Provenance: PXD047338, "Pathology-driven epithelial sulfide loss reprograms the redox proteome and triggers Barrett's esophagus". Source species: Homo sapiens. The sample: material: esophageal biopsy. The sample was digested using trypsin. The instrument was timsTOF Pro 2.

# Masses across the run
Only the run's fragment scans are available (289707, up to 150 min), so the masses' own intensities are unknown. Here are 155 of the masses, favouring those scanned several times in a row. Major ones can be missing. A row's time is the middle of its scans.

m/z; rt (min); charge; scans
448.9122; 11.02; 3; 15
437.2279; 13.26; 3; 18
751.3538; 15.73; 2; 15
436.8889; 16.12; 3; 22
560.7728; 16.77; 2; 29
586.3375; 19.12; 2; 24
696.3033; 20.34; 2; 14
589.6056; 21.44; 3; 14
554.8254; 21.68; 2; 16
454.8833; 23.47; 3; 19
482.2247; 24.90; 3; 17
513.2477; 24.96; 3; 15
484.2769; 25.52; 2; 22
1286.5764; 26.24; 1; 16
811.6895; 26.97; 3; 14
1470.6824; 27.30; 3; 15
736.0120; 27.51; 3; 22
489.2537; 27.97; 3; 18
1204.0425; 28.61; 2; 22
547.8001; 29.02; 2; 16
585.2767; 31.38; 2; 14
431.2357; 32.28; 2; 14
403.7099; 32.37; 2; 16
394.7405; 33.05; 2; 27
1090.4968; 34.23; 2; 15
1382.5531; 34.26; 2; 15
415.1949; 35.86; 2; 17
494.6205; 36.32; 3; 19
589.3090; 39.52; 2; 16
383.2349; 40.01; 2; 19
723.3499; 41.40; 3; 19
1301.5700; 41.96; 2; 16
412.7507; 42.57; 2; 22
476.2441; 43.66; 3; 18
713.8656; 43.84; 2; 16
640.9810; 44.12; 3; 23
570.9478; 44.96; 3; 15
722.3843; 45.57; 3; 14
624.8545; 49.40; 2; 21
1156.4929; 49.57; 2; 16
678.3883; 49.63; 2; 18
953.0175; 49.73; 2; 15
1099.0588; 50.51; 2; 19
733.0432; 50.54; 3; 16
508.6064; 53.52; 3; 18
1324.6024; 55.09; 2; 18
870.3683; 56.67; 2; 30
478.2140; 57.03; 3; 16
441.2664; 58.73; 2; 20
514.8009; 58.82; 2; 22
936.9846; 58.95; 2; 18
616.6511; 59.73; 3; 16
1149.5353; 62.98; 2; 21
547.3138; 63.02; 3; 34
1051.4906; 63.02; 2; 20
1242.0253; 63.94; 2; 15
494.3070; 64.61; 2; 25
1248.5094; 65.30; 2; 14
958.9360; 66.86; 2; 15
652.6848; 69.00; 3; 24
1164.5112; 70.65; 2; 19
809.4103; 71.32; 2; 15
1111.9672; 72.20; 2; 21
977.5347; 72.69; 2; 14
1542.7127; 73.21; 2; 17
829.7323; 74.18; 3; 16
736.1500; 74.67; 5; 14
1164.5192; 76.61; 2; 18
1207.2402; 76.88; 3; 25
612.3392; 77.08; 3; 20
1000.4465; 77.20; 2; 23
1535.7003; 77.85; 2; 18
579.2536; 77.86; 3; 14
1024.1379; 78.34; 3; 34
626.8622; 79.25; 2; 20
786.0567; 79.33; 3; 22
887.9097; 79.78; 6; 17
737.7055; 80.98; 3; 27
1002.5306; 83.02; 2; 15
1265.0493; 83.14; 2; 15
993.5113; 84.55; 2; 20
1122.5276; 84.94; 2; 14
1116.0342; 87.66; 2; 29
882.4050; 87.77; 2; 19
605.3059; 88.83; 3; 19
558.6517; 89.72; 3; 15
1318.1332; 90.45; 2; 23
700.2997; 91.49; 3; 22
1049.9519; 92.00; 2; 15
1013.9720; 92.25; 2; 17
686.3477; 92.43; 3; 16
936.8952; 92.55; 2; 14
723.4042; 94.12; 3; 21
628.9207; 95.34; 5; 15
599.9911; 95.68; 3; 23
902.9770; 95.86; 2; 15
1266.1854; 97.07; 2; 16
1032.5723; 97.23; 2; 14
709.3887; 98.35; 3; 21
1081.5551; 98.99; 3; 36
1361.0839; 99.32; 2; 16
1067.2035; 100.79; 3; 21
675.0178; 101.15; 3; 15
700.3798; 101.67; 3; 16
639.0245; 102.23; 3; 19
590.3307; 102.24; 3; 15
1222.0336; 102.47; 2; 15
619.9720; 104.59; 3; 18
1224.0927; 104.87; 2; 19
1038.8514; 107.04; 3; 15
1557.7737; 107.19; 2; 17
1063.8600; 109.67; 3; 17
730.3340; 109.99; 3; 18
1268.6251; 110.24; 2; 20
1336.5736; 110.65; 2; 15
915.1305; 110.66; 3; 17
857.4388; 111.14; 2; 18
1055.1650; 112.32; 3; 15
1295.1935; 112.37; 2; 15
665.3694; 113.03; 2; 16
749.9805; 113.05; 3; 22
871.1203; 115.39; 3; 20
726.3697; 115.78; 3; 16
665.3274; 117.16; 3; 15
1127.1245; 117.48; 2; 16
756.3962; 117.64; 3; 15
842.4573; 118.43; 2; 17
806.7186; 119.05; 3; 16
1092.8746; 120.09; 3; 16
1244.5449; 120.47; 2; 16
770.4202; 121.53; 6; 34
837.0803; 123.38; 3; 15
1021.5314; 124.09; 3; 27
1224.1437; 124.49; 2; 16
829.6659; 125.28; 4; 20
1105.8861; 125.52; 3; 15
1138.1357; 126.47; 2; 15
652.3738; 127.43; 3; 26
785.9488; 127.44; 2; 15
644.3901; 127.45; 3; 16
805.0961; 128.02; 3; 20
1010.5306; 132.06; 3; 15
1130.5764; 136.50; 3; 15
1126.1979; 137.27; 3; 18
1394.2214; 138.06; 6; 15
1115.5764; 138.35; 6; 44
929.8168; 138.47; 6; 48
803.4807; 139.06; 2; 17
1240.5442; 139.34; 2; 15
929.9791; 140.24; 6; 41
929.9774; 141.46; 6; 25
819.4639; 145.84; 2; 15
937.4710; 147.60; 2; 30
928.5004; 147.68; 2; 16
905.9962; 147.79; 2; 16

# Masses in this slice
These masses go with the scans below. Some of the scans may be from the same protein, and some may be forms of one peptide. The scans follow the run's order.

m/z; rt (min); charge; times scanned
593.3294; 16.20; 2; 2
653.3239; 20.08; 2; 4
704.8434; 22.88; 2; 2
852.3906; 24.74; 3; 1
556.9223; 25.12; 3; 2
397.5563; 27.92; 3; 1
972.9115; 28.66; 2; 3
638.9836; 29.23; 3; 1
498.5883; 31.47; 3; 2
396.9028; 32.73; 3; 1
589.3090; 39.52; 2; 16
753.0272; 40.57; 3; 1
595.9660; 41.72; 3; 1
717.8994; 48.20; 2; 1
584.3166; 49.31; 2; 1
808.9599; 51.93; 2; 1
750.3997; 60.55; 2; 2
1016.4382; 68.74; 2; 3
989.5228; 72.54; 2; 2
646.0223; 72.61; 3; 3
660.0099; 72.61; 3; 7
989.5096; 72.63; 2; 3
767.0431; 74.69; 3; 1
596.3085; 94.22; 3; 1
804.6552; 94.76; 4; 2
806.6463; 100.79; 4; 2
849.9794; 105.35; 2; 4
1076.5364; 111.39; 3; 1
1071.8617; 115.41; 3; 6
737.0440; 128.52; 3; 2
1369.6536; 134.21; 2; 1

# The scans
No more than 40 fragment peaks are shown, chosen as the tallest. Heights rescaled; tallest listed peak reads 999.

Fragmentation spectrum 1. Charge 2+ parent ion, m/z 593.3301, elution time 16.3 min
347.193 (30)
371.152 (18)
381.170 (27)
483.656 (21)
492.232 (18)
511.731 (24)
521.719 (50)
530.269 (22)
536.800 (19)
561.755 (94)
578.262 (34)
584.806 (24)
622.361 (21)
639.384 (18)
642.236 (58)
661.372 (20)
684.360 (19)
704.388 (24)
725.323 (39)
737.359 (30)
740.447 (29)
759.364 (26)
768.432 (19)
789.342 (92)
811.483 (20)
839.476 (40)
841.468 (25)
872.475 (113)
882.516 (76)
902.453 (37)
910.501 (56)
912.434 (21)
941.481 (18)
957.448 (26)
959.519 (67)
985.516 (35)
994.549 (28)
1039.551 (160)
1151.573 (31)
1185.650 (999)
Candidate: LRQQLEAAEK, probable
Fragment assignments:
mz,ion
347.193,y3
536.800,y9(2+)
639.384,b5
768.432,b6
839.476,b7
910.501,b8
1039.551,b9
622.361,b5-NH3
882.516,a8
1185.650,precursor

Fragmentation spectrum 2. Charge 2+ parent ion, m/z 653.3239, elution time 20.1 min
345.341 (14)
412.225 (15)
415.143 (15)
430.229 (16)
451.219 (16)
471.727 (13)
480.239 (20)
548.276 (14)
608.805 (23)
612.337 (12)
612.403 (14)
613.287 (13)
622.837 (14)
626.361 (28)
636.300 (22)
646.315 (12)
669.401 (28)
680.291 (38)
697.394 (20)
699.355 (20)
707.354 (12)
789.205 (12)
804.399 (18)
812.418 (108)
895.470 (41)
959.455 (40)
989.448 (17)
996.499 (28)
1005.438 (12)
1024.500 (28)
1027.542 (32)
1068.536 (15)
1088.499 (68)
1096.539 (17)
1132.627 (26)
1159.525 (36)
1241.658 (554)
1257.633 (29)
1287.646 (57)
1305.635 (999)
Candidate: LRENLADM[Oxidation]EAK, probable
Fragment assignments:
mz,ion
680.291,y6
626.361,b5
697.394,b6
812.418,b7
959.455,b8
480.239,b8(2+)
1088.499,b9
1159.525,b10
430.229,y4-CH4SO
471.727,b8-NH3(2+)
1024.500,b9-CH4SO
669.401,a6
1305.635,precursor

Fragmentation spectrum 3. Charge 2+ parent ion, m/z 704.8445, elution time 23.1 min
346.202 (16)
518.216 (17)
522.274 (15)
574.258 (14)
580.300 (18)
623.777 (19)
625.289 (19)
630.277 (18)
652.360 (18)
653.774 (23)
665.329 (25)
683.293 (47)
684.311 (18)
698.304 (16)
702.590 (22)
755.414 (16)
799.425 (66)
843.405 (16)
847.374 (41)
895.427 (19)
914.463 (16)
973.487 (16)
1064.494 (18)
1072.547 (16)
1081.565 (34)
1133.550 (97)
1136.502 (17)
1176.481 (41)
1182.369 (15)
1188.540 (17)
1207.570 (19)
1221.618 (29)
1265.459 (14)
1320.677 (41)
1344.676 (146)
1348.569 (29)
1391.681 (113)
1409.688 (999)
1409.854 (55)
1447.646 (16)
Candidate: M[Oxidation]KGYNPAEVGAAGK, possible
Fragment assignments:
mz,ion
346.202,y4
799.425,y9
1133.550,y12
843.405,b8-CH4SO
1188.540,b12-NH3

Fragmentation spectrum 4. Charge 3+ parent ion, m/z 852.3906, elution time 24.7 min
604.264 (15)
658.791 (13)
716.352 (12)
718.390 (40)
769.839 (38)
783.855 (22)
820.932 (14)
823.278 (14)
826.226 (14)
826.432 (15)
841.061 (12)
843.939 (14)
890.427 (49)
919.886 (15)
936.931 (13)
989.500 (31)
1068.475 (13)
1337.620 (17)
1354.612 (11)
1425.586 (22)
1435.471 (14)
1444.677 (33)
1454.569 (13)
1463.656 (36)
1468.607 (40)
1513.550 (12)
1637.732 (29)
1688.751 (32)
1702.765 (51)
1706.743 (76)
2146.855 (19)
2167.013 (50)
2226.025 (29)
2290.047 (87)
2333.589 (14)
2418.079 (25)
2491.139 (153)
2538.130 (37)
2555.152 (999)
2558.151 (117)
Candidate: HQGVM[Dioxidation]VGM[Oxidation]GQKDSYVGDEAQSKR, unlikely
Fragment assignments:
mz,ion
718.390,y6
890.427,y8
989.500,y9
1354.612,y12
2290.047,y21
2418.079,y22
658.791,b12(2+)
1337.620,y12-NH3
2555.152,precursor

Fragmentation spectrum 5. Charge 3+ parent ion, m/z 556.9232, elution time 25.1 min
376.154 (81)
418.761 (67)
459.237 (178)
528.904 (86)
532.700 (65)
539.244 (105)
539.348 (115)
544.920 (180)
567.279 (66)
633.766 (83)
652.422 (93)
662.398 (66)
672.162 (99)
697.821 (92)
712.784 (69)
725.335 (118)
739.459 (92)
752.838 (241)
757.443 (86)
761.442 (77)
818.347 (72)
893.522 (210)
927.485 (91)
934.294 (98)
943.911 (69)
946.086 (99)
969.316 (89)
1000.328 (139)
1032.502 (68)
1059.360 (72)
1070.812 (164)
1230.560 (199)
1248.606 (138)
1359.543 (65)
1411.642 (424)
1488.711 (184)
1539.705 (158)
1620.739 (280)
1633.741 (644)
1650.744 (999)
Candidate: QEYDESGPSIVHRK with an aluminium ion in place of three protons (+23.958 Da) (unlocalised), probable
Fragment assignments:
mz,ion
539.348,y4
652.422,y5
739.459,y6
418.761,y7(2+)
893.522,y8
567.279,y10(2+)
1248.606,y11
1411.642,y12
1230.560,y11-H2O
697.821,y12-NH3(2+)
672.162,b5-NH3
1000.328,b9-NH3
752.838,b13-H2O(2+)

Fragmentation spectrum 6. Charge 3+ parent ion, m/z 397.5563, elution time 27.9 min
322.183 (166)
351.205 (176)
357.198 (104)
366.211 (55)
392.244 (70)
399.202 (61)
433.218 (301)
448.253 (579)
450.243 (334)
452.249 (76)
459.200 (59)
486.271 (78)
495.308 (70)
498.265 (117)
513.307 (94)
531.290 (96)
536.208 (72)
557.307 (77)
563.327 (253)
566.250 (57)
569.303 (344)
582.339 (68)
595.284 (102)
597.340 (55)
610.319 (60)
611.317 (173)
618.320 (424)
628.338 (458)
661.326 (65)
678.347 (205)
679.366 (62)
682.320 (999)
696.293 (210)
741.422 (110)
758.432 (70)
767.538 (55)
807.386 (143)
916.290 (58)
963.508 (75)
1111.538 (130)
Candidate: RKVEDLQFR, confident
Fragment assignments:
mz,ion
322.183,y2
450.243,y3
563.327,y4
678.347,y5
807.386,y6
513.307,b4
628.338,b5
741.422,b6
433.218,y3-NH3
661.326,y5-NH3
495.308,b4-H2O
610.319,b5-H2O
611.317,b5-NH3

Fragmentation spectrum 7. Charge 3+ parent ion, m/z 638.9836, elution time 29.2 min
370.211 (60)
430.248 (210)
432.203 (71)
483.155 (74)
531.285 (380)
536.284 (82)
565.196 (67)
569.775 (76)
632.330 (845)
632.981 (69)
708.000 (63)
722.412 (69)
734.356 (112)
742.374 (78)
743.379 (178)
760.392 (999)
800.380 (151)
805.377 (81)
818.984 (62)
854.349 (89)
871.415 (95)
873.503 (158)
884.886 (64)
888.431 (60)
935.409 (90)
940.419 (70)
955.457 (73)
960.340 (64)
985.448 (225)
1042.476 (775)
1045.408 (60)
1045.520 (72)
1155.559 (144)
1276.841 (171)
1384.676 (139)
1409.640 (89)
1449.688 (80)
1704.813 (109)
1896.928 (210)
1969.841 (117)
Candidate: KVQAEDEANGLQTTPASR, probable
Fragment assignments:
mz,ion
430.248,y4
531.285,y5
632.330,y6
760.392,y7
800.380,b7
871.415,b8
985.448,b9
1042.476,b10
1155.559,b11
1384.676,b13
742.374,y7-H2O
743.379,y7-NH3
569.775,b11-NH3(2+)
734.356,b14-H2O(2+)
632.981,precursor-H2O(3+)

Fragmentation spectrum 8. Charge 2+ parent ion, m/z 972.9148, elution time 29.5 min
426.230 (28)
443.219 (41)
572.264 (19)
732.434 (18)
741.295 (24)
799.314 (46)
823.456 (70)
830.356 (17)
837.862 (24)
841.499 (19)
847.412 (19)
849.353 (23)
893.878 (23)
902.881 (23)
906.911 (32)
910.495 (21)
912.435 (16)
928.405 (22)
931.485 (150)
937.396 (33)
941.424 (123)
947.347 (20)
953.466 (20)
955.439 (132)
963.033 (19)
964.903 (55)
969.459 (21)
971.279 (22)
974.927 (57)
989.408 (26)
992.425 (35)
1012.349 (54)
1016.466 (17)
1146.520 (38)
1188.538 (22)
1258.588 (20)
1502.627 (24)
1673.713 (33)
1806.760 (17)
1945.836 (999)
Candidate: AAQTAEDAM[Oxidation]QIM[Dioxidation]EQMTK, unlikely; AAQTAEDAMQIM[Dioxidation]EQM[Oxidation]TK, unlikely
Fragment assignments, assuming the first:
mz,ion
1502.627,y12
837.862,y14(2+)
937.396,y16(2+)
443.219,b5
572.264,b6
1146.520,b11
928.405,y16-H2O(2+)
741.295,b8-NH3

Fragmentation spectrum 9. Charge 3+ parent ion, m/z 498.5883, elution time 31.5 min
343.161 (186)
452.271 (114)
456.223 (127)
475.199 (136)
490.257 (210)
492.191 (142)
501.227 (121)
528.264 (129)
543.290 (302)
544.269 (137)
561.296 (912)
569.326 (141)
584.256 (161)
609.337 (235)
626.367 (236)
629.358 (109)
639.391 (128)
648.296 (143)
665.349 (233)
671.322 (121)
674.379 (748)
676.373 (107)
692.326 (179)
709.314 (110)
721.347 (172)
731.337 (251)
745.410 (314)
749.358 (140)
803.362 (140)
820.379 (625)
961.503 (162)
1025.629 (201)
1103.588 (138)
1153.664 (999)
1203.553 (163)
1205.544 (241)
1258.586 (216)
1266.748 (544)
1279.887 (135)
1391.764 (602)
Candidate: EKQDTFALASQQK, probable
Fragment assignments:
mz,ion
490.257,y4
561.296,y5
674.379,y6
745.410,y7
501.227,b4
820.379,b7
543.290,y5-H2O
544.269,y5-NH3
731.337,b6-H2O

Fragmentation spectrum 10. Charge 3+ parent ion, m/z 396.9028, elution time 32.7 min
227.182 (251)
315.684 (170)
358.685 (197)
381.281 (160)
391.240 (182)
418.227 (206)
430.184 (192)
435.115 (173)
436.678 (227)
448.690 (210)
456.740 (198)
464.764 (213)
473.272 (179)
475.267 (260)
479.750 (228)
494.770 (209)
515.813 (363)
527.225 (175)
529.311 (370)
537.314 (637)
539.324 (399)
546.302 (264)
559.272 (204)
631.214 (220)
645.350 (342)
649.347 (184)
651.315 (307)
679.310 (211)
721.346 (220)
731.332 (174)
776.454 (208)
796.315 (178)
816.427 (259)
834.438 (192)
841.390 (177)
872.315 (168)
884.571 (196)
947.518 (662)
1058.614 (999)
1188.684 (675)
Candidate: IKIIAPPERK, carrying an aluminium ion in place of three protons (+23.958 Da) at an undetermined site, unlikely
Fragment assignments:
mz,ion
721.346,y6
834.438,y7
947.518,y8
816.427,y7-H2O
1058.614,y9-NH3
529.311,y9-H2O(2+)

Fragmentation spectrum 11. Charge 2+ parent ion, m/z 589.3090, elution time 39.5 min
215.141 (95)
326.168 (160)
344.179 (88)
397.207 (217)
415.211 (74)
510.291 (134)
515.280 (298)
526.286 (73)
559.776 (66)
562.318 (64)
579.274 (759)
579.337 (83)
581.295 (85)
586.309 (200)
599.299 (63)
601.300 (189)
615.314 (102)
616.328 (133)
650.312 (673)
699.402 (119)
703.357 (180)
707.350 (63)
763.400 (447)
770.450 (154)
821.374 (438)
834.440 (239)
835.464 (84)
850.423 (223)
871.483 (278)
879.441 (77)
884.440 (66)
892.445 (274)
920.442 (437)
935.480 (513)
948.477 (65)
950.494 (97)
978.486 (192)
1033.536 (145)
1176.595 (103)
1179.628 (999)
Candidate: EITALAPSTM[Oxidation]K, likely; EITALAP[Oxidation]STMK, unlikely
Fragment assignments, assuming the first:
mz,ion
579.274,y5
650.312,y6
763.400,y7
834.440,y8
935.480,y9
344.179,b3
415.211,b4
515.280,y5-CH4SO
699.402,y7-CH4SO
871.483,y9-CH4SO
326.168,b3-H2O
397.207,b4-H2O
510.291,b5-H2O
215.141,a2

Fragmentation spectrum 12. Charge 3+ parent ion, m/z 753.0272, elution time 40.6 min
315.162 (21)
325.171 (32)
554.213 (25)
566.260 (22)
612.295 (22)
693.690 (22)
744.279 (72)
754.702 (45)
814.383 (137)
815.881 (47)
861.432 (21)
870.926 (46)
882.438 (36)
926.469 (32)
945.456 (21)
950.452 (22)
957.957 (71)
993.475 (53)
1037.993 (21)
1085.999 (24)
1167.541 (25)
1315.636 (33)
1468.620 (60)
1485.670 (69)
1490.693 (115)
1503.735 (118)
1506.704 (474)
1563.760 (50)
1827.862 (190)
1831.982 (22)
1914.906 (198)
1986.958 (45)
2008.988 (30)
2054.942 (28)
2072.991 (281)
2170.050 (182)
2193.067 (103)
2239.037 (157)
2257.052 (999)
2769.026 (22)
Candidate: SPSASSLSSM[Oxidation]SSVASSVSSRPSR, probable
Fragment assignments:
mz,ion
814.383,y16(2+)
870.926,y17(2+)
1827.862,y18
1914.906,y19
957.957,y19(2+)
993.475,y20(2+)
2072.991,y21
1563.760,y16-CH4SO
2008.988,y21-CH4SO
612.295,b7-H2O
2257.052,precursor

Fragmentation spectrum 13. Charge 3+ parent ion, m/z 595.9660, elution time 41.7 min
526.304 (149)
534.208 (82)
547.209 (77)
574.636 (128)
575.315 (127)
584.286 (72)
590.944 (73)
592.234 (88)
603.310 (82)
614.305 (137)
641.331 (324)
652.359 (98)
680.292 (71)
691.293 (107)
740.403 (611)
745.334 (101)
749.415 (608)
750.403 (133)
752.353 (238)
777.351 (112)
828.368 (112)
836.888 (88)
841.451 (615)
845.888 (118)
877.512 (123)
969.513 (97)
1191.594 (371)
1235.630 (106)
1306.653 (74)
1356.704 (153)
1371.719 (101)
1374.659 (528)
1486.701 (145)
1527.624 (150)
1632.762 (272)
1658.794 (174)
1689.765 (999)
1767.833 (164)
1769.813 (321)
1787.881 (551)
Candidate: KM[Oxidation]M[Oxidation]QPFNKPSGTFIK, possible
Fragment assignments:
mz,ion
652.359,y6
749.415,y7
877.512,y8
534.208,b4-NH3
584.286,b5-CH4SO
777.351,b6-H2O
574.636,precursor-CH4SO(3+)

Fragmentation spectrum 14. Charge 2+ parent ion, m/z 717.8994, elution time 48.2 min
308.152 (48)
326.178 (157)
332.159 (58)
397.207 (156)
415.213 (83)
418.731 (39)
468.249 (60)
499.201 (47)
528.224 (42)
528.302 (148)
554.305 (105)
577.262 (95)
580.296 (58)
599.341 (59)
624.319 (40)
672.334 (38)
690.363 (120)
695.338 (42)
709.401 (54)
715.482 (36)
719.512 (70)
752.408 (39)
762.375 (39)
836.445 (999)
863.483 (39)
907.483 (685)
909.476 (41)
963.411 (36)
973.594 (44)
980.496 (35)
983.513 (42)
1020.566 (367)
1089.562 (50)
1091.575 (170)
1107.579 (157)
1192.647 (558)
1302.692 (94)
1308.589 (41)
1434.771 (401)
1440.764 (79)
Candidate: unknown

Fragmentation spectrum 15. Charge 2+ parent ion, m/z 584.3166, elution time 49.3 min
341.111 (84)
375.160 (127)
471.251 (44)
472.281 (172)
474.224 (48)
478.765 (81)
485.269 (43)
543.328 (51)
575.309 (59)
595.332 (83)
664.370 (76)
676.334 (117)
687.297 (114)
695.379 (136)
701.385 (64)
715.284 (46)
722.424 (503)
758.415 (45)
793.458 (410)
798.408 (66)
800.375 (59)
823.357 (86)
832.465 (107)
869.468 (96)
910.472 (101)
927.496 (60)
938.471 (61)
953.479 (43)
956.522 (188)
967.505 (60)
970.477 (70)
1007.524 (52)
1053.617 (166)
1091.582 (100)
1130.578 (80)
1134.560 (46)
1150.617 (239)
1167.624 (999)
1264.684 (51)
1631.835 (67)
Candidate: NPYAHISIPR, probable
Fragment assignments:
mz,ion
472.281,y4
722.424,y6
793.458,y7
956.522,y8
478.765,y8(2+)
375.160,b3
575.309,precursor-H2O(2+)

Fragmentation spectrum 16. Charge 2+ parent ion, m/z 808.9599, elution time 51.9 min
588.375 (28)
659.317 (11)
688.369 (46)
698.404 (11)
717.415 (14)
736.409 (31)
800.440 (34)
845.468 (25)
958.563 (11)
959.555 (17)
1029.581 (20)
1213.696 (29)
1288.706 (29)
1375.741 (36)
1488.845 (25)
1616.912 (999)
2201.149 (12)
Candidate: KISGTTALQEALKEK, confident
Fragment assignments:
mz,ion
588.375,y5
717.415,y6
845.468,y7
958.563,y8
1029.581,y9
1288.706,y12
1375.741,y13
688.369,y13(2+)
1488.845,y14
1213.696,b12
736.409,y14-NH3(2+)
800.440,precursor-NH3(2+)
1616.912,precursor

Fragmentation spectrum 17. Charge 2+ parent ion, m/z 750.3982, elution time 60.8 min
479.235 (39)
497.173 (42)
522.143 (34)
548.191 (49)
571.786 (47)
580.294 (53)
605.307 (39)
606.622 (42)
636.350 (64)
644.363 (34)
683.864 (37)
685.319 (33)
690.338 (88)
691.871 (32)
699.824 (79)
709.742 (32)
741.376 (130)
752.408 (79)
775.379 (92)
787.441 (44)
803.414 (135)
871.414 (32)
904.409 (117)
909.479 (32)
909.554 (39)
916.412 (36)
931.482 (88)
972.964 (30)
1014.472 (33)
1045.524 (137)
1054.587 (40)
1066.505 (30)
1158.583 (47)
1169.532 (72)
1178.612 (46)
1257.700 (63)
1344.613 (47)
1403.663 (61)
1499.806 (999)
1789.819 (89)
Candidate: VELLNQLEEEKR, probable
Fragment assignments:
mz,ion
690.338,y5
931.482,y7
1045.524,y8
636.350,y10(2+)
691.871,y11-H2O(2+)
1499.806,precursor

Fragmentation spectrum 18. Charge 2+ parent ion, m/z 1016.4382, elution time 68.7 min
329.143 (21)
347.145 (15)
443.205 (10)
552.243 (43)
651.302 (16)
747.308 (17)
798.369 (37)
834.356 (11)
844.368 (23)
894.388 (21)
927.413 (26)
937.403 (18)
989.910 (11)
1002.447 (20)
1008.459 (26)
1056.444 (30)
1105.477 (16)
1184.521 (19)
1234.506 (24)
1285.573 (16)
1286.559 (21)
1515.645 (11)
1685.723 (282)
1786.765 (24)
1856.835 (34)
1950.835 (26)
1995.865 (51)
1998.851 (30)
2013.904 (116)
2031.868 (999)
Candidate: ASSTPSSETQEEFVDDFR, confident
Fragment assignments:
mz,ion
552.243,y4
651.302,y5
798.369,y6
927.413,y7
1056.444,y8
1184.521,y9
1285.573,y10
1685.723,y14
1786.765,y15
937.403,y16(2+)
747.308,b8
1105.477,b11
1234.506,b12
834.356,y14-H2O(2+)
329.143,b4-H2O
2031.868,precursor

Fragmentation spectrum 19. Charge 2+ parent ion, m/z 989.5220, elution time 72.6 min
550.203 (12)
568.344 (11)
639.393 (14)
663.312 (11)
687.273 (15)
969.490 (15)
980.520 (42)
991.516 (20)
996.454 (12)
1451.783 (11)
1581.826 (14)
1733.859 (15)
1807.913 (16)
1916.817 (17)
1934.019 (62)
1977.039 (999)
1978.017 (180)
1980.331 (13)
Candidate: VAPEEHPVLLTEAPLNPK and an aluminium ion in place of three protons (+23.958 Da), position not fixed by the fragments, possible
Fragment assignments:
mz,ion
568.344,y5
639.393,y6
1581.826,y14
1807.913,y16
550.203,b5
687.273,b6
996.454,b9
980.520,precursor-H2O(2+)
1978.017,precursor

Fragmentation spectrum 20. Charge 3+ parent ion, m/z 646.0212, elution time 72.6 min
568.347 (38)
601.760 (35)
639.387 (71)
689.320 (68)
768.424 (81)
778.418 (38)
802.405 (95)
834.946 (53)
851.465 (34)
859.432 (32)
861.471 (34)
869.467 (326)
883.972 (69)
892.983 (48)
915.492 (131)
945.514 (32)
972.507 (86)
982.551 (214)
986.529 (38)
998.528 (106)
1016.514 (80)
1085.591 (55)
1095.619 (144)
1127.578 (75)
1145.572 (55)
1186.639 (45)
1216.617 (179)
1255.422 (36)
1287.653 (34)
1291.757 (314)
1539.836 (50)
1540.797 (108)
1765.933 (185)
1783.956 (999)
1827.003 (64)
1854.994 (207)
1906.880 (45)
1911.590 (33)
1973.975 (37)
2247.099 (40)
Candidate: not identified

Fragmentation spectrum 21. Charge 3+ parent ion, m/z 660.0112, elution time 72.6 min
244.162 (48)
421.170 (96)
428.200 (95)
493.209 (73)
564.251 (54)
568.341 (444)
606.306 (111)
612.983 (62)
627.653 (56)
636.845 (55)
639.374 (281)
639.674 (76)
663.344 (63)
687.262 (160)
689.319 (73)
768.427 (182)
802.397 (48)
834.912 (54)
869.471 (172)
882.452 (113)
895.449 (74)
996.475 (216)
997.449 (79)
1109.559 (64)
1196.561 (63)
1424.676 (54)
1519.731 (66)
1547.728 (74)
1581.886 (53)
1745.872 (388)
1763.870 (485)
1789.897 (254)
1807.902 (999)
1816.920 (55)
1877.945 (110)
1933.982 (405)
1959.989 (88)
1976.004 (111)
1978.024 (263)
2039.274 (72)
Candidate: VAPEEHPVLLTEAPLNPK and an aluminium ion in place of three protons (+23.958 Da), position not fixed by the fragments, probable
Fragment assignments:
mz,ion
244.162,y2
568.341,y5
639.374,y6
768.427,y7
869.471,y8
1807.902,y16
421.170,b4
687.262,b6
996.475,b9
1109.559,b10
1789.897,y16-H2O
895.449,y16-H2O(2+)
1978.024,precursor

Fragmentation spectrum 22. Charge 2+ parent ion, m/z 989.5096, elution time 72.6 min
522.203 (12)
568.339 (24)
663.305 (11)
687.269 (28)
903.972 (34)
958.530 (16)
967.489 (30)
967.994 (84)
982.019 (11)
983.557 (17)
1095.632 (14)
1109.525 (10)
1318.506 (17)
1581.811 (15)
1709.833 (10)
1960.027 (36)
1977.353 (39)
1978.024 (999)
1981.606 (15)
Candidate: VAPEEHPVLLTEAPLNPK plus an aluminium ion in place of three protons (+23.958 Da), site not determined, possible
Fragment assignments:
mz,ion
568.339,y5
1095.632,y10
1581.811,y14
687.269,b6
1978.024,precursor

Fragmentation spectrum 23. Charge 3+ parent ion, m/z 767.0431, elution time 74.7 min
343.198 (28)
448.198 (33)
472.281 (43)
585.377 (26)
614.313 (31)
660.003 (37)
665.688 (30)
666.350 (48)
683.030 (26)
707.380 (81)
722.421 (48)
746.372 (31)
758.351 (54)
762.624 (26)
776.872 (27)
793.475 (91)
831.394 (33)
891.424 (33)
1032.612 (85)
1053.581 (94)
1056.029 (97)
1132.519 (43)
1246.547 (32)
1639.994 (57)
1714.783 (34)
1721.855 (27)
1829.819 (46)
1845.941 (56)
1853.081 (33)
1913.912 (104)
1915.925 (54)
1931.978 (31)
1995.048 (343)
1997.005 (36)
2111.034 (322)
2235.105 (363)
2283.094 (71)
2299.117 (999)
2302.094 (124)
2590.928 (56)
Compared with scan 15, the neutral mass is about 1131.49 Da heavier. The peaks in common include scan 15's y4, y6 and y7.
Candidate: [Acetyl]-M[Oxidation]DPQEM[Oxidation]VVKNPYAHISIPR, probable
Fragment assignments:
mz,ion
472.281,y4
585.377,y5
722.421,y6
793.475,y7
1053.581,y9
1995.048,y17
665.688,y17(3+)
1132.519,b9
1246.547,b10
1714.783,b14
2299.117,precursor

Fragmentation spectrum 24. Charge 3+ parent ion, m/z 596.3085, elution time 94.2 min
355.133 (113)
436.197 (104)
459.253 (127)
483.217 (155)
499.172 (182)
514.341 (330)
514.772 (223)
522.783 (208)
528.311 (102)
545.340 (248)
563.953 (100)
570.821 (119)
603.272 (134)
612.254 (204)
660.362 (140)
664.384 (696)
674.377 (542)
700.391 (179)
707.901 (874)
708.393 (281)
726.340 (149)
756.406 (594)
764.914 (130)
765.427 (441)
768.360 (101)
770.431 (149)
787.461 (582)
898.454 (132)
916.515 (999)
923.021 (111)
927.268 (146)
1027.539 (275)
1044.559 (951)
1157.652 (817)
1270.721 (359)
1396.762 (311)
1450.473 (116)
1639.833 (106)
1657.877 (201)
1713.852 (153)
Candidate: EENSGLLQELEELRK, confident
Fragment assignments:
mz,ion
545.340,y4
674.377,y5
787.461,y6
916.515,y7
1044.559,y8
522.783,y8(2+)
1157.652,y9
1270.721,y10
664.384,y11(2+)
707.901,y12(2+)
764.914,y13(2+)
1657.877,y14
528.311,y4-NH3
770.431,y6-NH3
1027.539,y8-NH3
570.821,y9-NH3(2+)
1396.762,y12-H2O
756.406,y13-NH3(2+)
1639.833,y14-H2O
499.172,b5-H2O
612.254,b6-H2O
726.340,b7-NH3

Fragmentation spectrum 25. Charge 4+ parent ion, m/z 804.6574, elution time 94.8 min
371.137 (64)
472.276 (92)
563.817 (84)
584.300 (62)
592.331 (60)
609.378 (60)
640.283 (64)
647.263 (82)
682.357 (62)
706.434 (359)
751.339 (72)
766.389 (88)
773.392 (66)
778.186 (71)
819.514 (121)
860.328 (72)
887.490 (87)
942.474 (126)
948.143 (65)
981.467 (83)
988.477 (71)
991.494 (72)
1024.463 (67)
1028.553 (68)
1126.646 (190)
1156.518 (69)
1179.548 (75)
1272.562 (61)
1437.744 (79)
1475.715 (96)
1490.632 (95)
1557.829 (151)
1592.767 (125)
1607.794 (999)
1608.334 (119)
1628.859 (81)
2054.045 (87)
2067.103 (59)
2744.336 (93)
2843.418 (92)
Candidate: unassigned

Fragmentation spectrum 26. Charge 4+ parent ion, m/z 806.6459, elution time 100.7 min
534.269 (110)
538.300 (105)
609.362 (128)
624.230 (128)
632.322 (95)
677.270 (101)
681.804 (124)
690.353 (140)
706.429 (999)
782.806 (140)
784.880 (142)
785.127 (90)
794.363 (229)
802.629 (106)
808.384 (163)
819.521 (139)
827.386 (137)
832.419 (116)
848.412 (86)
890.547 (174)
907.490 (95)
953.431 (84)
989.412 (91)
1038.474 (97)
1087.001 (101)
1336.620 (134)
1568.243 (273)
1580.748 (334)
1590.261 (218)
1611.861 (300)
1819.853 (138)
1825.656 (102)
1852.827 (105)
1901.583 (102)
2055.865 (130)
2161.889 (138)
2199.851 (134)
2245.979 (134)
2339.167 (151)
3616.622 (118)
Candidate: TTGIVM[Oxidation]DSGDGVTHTVPIYEGYALPHAILR + an aluminium ion in place of three protons (+23.958 Da) (site open), unlikely
Fragment assignments:
mz,ion
706.429,y6
819.521,y7
890.547,y8
632.322,y11(2+)
794.363,b16(2+)

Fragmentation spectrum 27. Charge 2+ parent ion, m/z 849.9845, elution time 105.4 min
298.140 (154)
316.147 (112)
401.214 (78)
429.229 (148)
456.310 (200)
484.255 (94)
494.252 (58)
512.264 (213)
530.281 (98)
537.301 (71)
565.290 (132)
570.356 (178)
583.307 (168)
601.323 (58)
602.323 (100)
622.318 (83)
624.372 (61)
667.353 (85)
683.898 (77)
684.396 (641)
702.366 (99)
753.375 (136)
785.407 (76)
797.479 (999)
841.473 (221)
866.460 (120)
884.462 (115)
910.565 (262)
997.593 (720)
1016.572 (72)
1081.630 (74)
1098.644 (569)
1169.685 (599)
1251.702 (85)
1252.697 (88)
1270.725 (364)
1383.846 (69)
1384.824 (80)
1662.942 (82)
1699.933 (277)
Candidate: ESVLTATSILNNPIVK, confident
Fragment assignments:
mz,ion
456.310,y4
570.356,y5
684.396,y6
797.479,y7
910.565,y8
997.593,y9
1098.644,y10
1169.685,y11
1270.725,y12
316.147,b3
429.229,b4
530.281,b5
601.323,b6
702.366,b7
1081.630,y10-NH3
1252.697,y12-H2O
683.898,y13-NH3(2+)
298.140,b3-H2O
512.264,b5-H2O
583.307,b6-H2O
884.462,b9-H2O
841.473,precursor-NH3(2+)

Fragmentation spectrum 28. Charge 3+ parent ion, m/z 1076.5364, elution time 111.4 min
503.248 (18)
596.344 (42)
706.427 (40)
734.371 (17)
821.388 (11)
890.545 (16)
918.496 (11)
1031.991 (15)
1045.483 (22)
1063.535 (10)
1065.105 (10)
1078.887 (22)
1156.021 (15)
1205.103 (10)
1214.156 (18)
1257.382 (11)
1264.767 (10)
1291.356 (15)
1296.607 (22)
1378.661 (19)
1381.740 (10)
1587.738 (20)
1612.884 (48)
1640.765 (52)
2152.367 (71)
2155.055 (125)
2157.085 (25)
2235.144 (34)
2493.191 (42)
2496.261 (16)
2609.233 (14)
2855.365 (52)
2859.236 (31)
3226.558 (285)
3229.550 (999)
Candidate: unidentified

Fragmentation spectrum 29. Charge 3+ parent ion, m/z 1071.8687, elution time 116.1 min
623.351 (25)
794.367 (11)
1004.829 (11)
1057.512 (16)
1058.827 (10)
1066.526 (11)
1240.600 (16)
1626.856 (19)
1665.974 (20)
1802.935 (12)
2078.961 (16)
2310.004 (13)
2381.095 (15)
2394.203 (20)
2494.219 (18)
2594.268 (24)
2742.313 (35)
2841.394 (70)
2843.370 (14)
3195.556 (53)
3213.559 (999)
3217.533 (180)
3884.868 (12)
Candidate: no confident match

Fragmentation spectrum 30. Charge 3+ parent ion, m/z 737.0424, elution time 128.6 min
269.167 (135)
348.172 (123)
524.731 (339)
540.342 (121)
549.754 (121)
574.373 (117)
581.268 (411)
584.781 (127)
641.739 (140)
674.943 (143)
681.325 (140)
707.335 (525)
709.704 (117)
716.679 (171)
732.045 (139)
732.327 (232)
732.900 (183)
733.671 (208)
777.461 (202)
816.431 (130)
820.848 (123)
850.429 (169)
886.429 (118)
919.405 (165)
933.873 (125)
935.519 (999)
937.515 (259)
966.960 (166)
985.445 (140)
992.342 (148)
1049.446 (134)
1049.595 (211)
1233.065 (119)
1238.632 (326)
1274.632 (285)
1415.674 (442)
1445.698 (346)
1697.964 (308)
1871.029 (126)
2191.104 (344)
Candidate: GGFKDTTPDELLSAVM[Oxidation]TAVLK, probable
Fragment assignments:
mz,ion
777.461,y7
935.519,y9
707.335,b7
919.405,b9
524.731,b10(2+)
581.268,b11(2+)
1274.632,b12
681.325,b13(2+)
1415.674,b14-NH3
966.960,b19-NH3(2+)

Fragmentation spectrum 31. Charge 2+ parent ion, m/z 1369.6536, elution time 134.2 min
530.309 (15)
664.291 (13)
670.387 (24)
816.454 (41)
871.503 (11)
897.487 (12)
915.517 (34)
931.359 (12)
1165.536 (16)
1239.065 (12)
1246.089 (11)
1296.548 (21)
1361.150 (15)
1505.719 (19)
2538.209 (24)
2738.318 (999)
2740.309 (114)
Candidate: SLGLFGLQVPEEYGGLGFSNTM[Oxidation]YSR, possible
Fragment assignments:
mz,ion
2538.209,y23
816.454,b8
915.517,b9
670.387,b7-H2O
1361.150,precursor-NH3(2+)
2738.318,precursor

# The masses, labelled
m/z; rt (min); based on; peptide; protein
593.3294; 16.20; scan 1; LRQQLEAAEK; CLIP1
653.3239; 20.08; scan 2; LRENLADM[Oxidation]EAK; CLIP1
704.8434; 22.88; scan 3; M[Oxidation]KGYNPAEVGAAGK (uncertain); EIF2B5, if the peptide is right
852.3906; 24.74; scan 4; HQGVM[Dioxidation]VGM[Oxidation]GQKDSYVGDEAQSKR (only a guess); ACTG1 (or a close relative), if the peptide is right
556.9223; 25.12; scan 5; QEYDESGPSIVHRK plus an aluminium ion in place of three protons (+23.958 Da), site not determined; ACTG1 (or a close relative)
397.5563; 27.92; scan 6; RKVEDLQFR; CLIP1 (or a close relative)
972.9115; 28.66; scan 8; AAQTAEDAM[Oxidation]QIM[Dioxidation]EQMTK (only a guess); CLIP1, if the peptide is right
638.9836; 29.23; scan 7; KVQAEDEANGLQTTPASR; CLIP1
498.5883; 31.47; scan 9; EKQDTFALASQQK; ACAA1
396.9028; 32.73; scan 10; IKIIAPPERK plus an aluminium ion in place of three protons (+23.958 Da), site not determined (only a guess); ACTG1 (or a close relative), if the peptide is right
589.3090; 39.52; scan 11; EITALAPSTM[Oxidation]K (uncertain); ACTG1 (or a close relative), if the peptide is right
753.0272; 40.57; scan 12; SPSASSLSSM[Oxidation]SSVASSVSSRPSR; CLIP1
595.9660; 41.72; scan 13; KM[Oxidation]M[Oxidation]QPFNKPSGTFIK (uncertain); ZNF326, if the peptide is right
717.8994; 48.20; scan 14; unknown; -
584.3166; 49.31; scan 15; NPYAHISIPR; CYSRT1
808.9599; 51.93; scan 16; KISGTTALQEALKEK; CLIP1 (or a close relative)
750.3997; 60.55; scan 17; VELLNQLEEEKR; CLIP1
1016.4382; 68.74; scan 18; ASSTPSSETQEEFVDDFR; CLIP1
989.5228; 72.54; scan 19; VAPEEHPVLLTEAPLNPK and an aluminium ion in place of three protons (+23.958 Da), position not fixed by the fragments (only a guess); ACTG1 (or a close relative), if the peptide is right
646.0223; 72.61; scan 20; unknown; -
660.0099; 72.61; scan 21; VAPEEHPVLLTEAPLNPK, carrying an aluminium ion in place of three protons (+23.958 Da) at an undetermined site; ACTG1 (or a close relative)
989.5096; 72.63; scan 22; VAPEEHPVLLTEAPLNPK and an aluminium ion in place of three protons (+23.958 Da), position not fixed by the fragments (only a guess); ACTG1 (or a close relative), if the peptide is right
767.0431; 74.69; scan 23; [Acetyl]-M[Oxidation]DPQEM[Oxidation]VVKNPYAHISIPR; CYSRT1
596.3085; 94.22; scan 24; EENSGLLQELEELRK; CLIP1
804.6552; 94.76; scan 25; unknown; -
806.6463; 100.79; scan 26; TTGIVM[Oxidation]DSGDGVTHTVPIYEGYALPHAILR with an aluminium ion in place of three protons (+23.958 Da) (unlocalised) (only a guess); ACTG1 (or a close relative), if the peptide is right
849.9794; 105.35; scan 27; ESVLTATSILNNPIVK; ZNF326
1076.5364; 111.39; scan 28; unknown; -
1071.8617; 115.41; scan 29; unknown; -
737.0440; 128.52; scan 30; GGFKDTTPDELLSAVM[Oxidation]TAVLK; ACAA1
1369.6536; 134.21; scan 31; SLGLFGLQVPEEYGGLGFSNTM[Oxidation]YSR (uncertain); ACAD9, if the peptide is right

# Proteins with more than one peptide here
- Scans 1, 2, 6, 7, 12, 16, 17, 18 and 24: 9 peptides of CAP-Gly domain-containing linker protein 1 (CLIP1, P30622). These scans cover residues 42-59, 127-144, 310-332, 346-360, 425-444, 793-802, 898-908 and 1063-1077 of its 1438 residues. 2 of the peptides could also come from a close relative. Scan 8 may belong here too.
- Scans 5 and 21: 2 peptides of Actin, cytoplasmic 2 (ACTG1, P63261). These scans cover residues 96-113 and 360-373 of its 375 residues. Each could also come from a close relative. Scans 4, 10, 11, 19, 22 and 26 may belong here too.
- Scans 9 and 30: 2 peptides of 3-ketoacyl-CoA thiolase, peroxisomal (ACAA1, P09110). These scans cover residues 54-74 and 197-209 of its 424 residues.
- Scans 15 and 23: 2 peptides of Cysteine-rich tail protein 1 (CYSRT1, A8MQ03). These scans cover residues 1-19 of its 144 residues.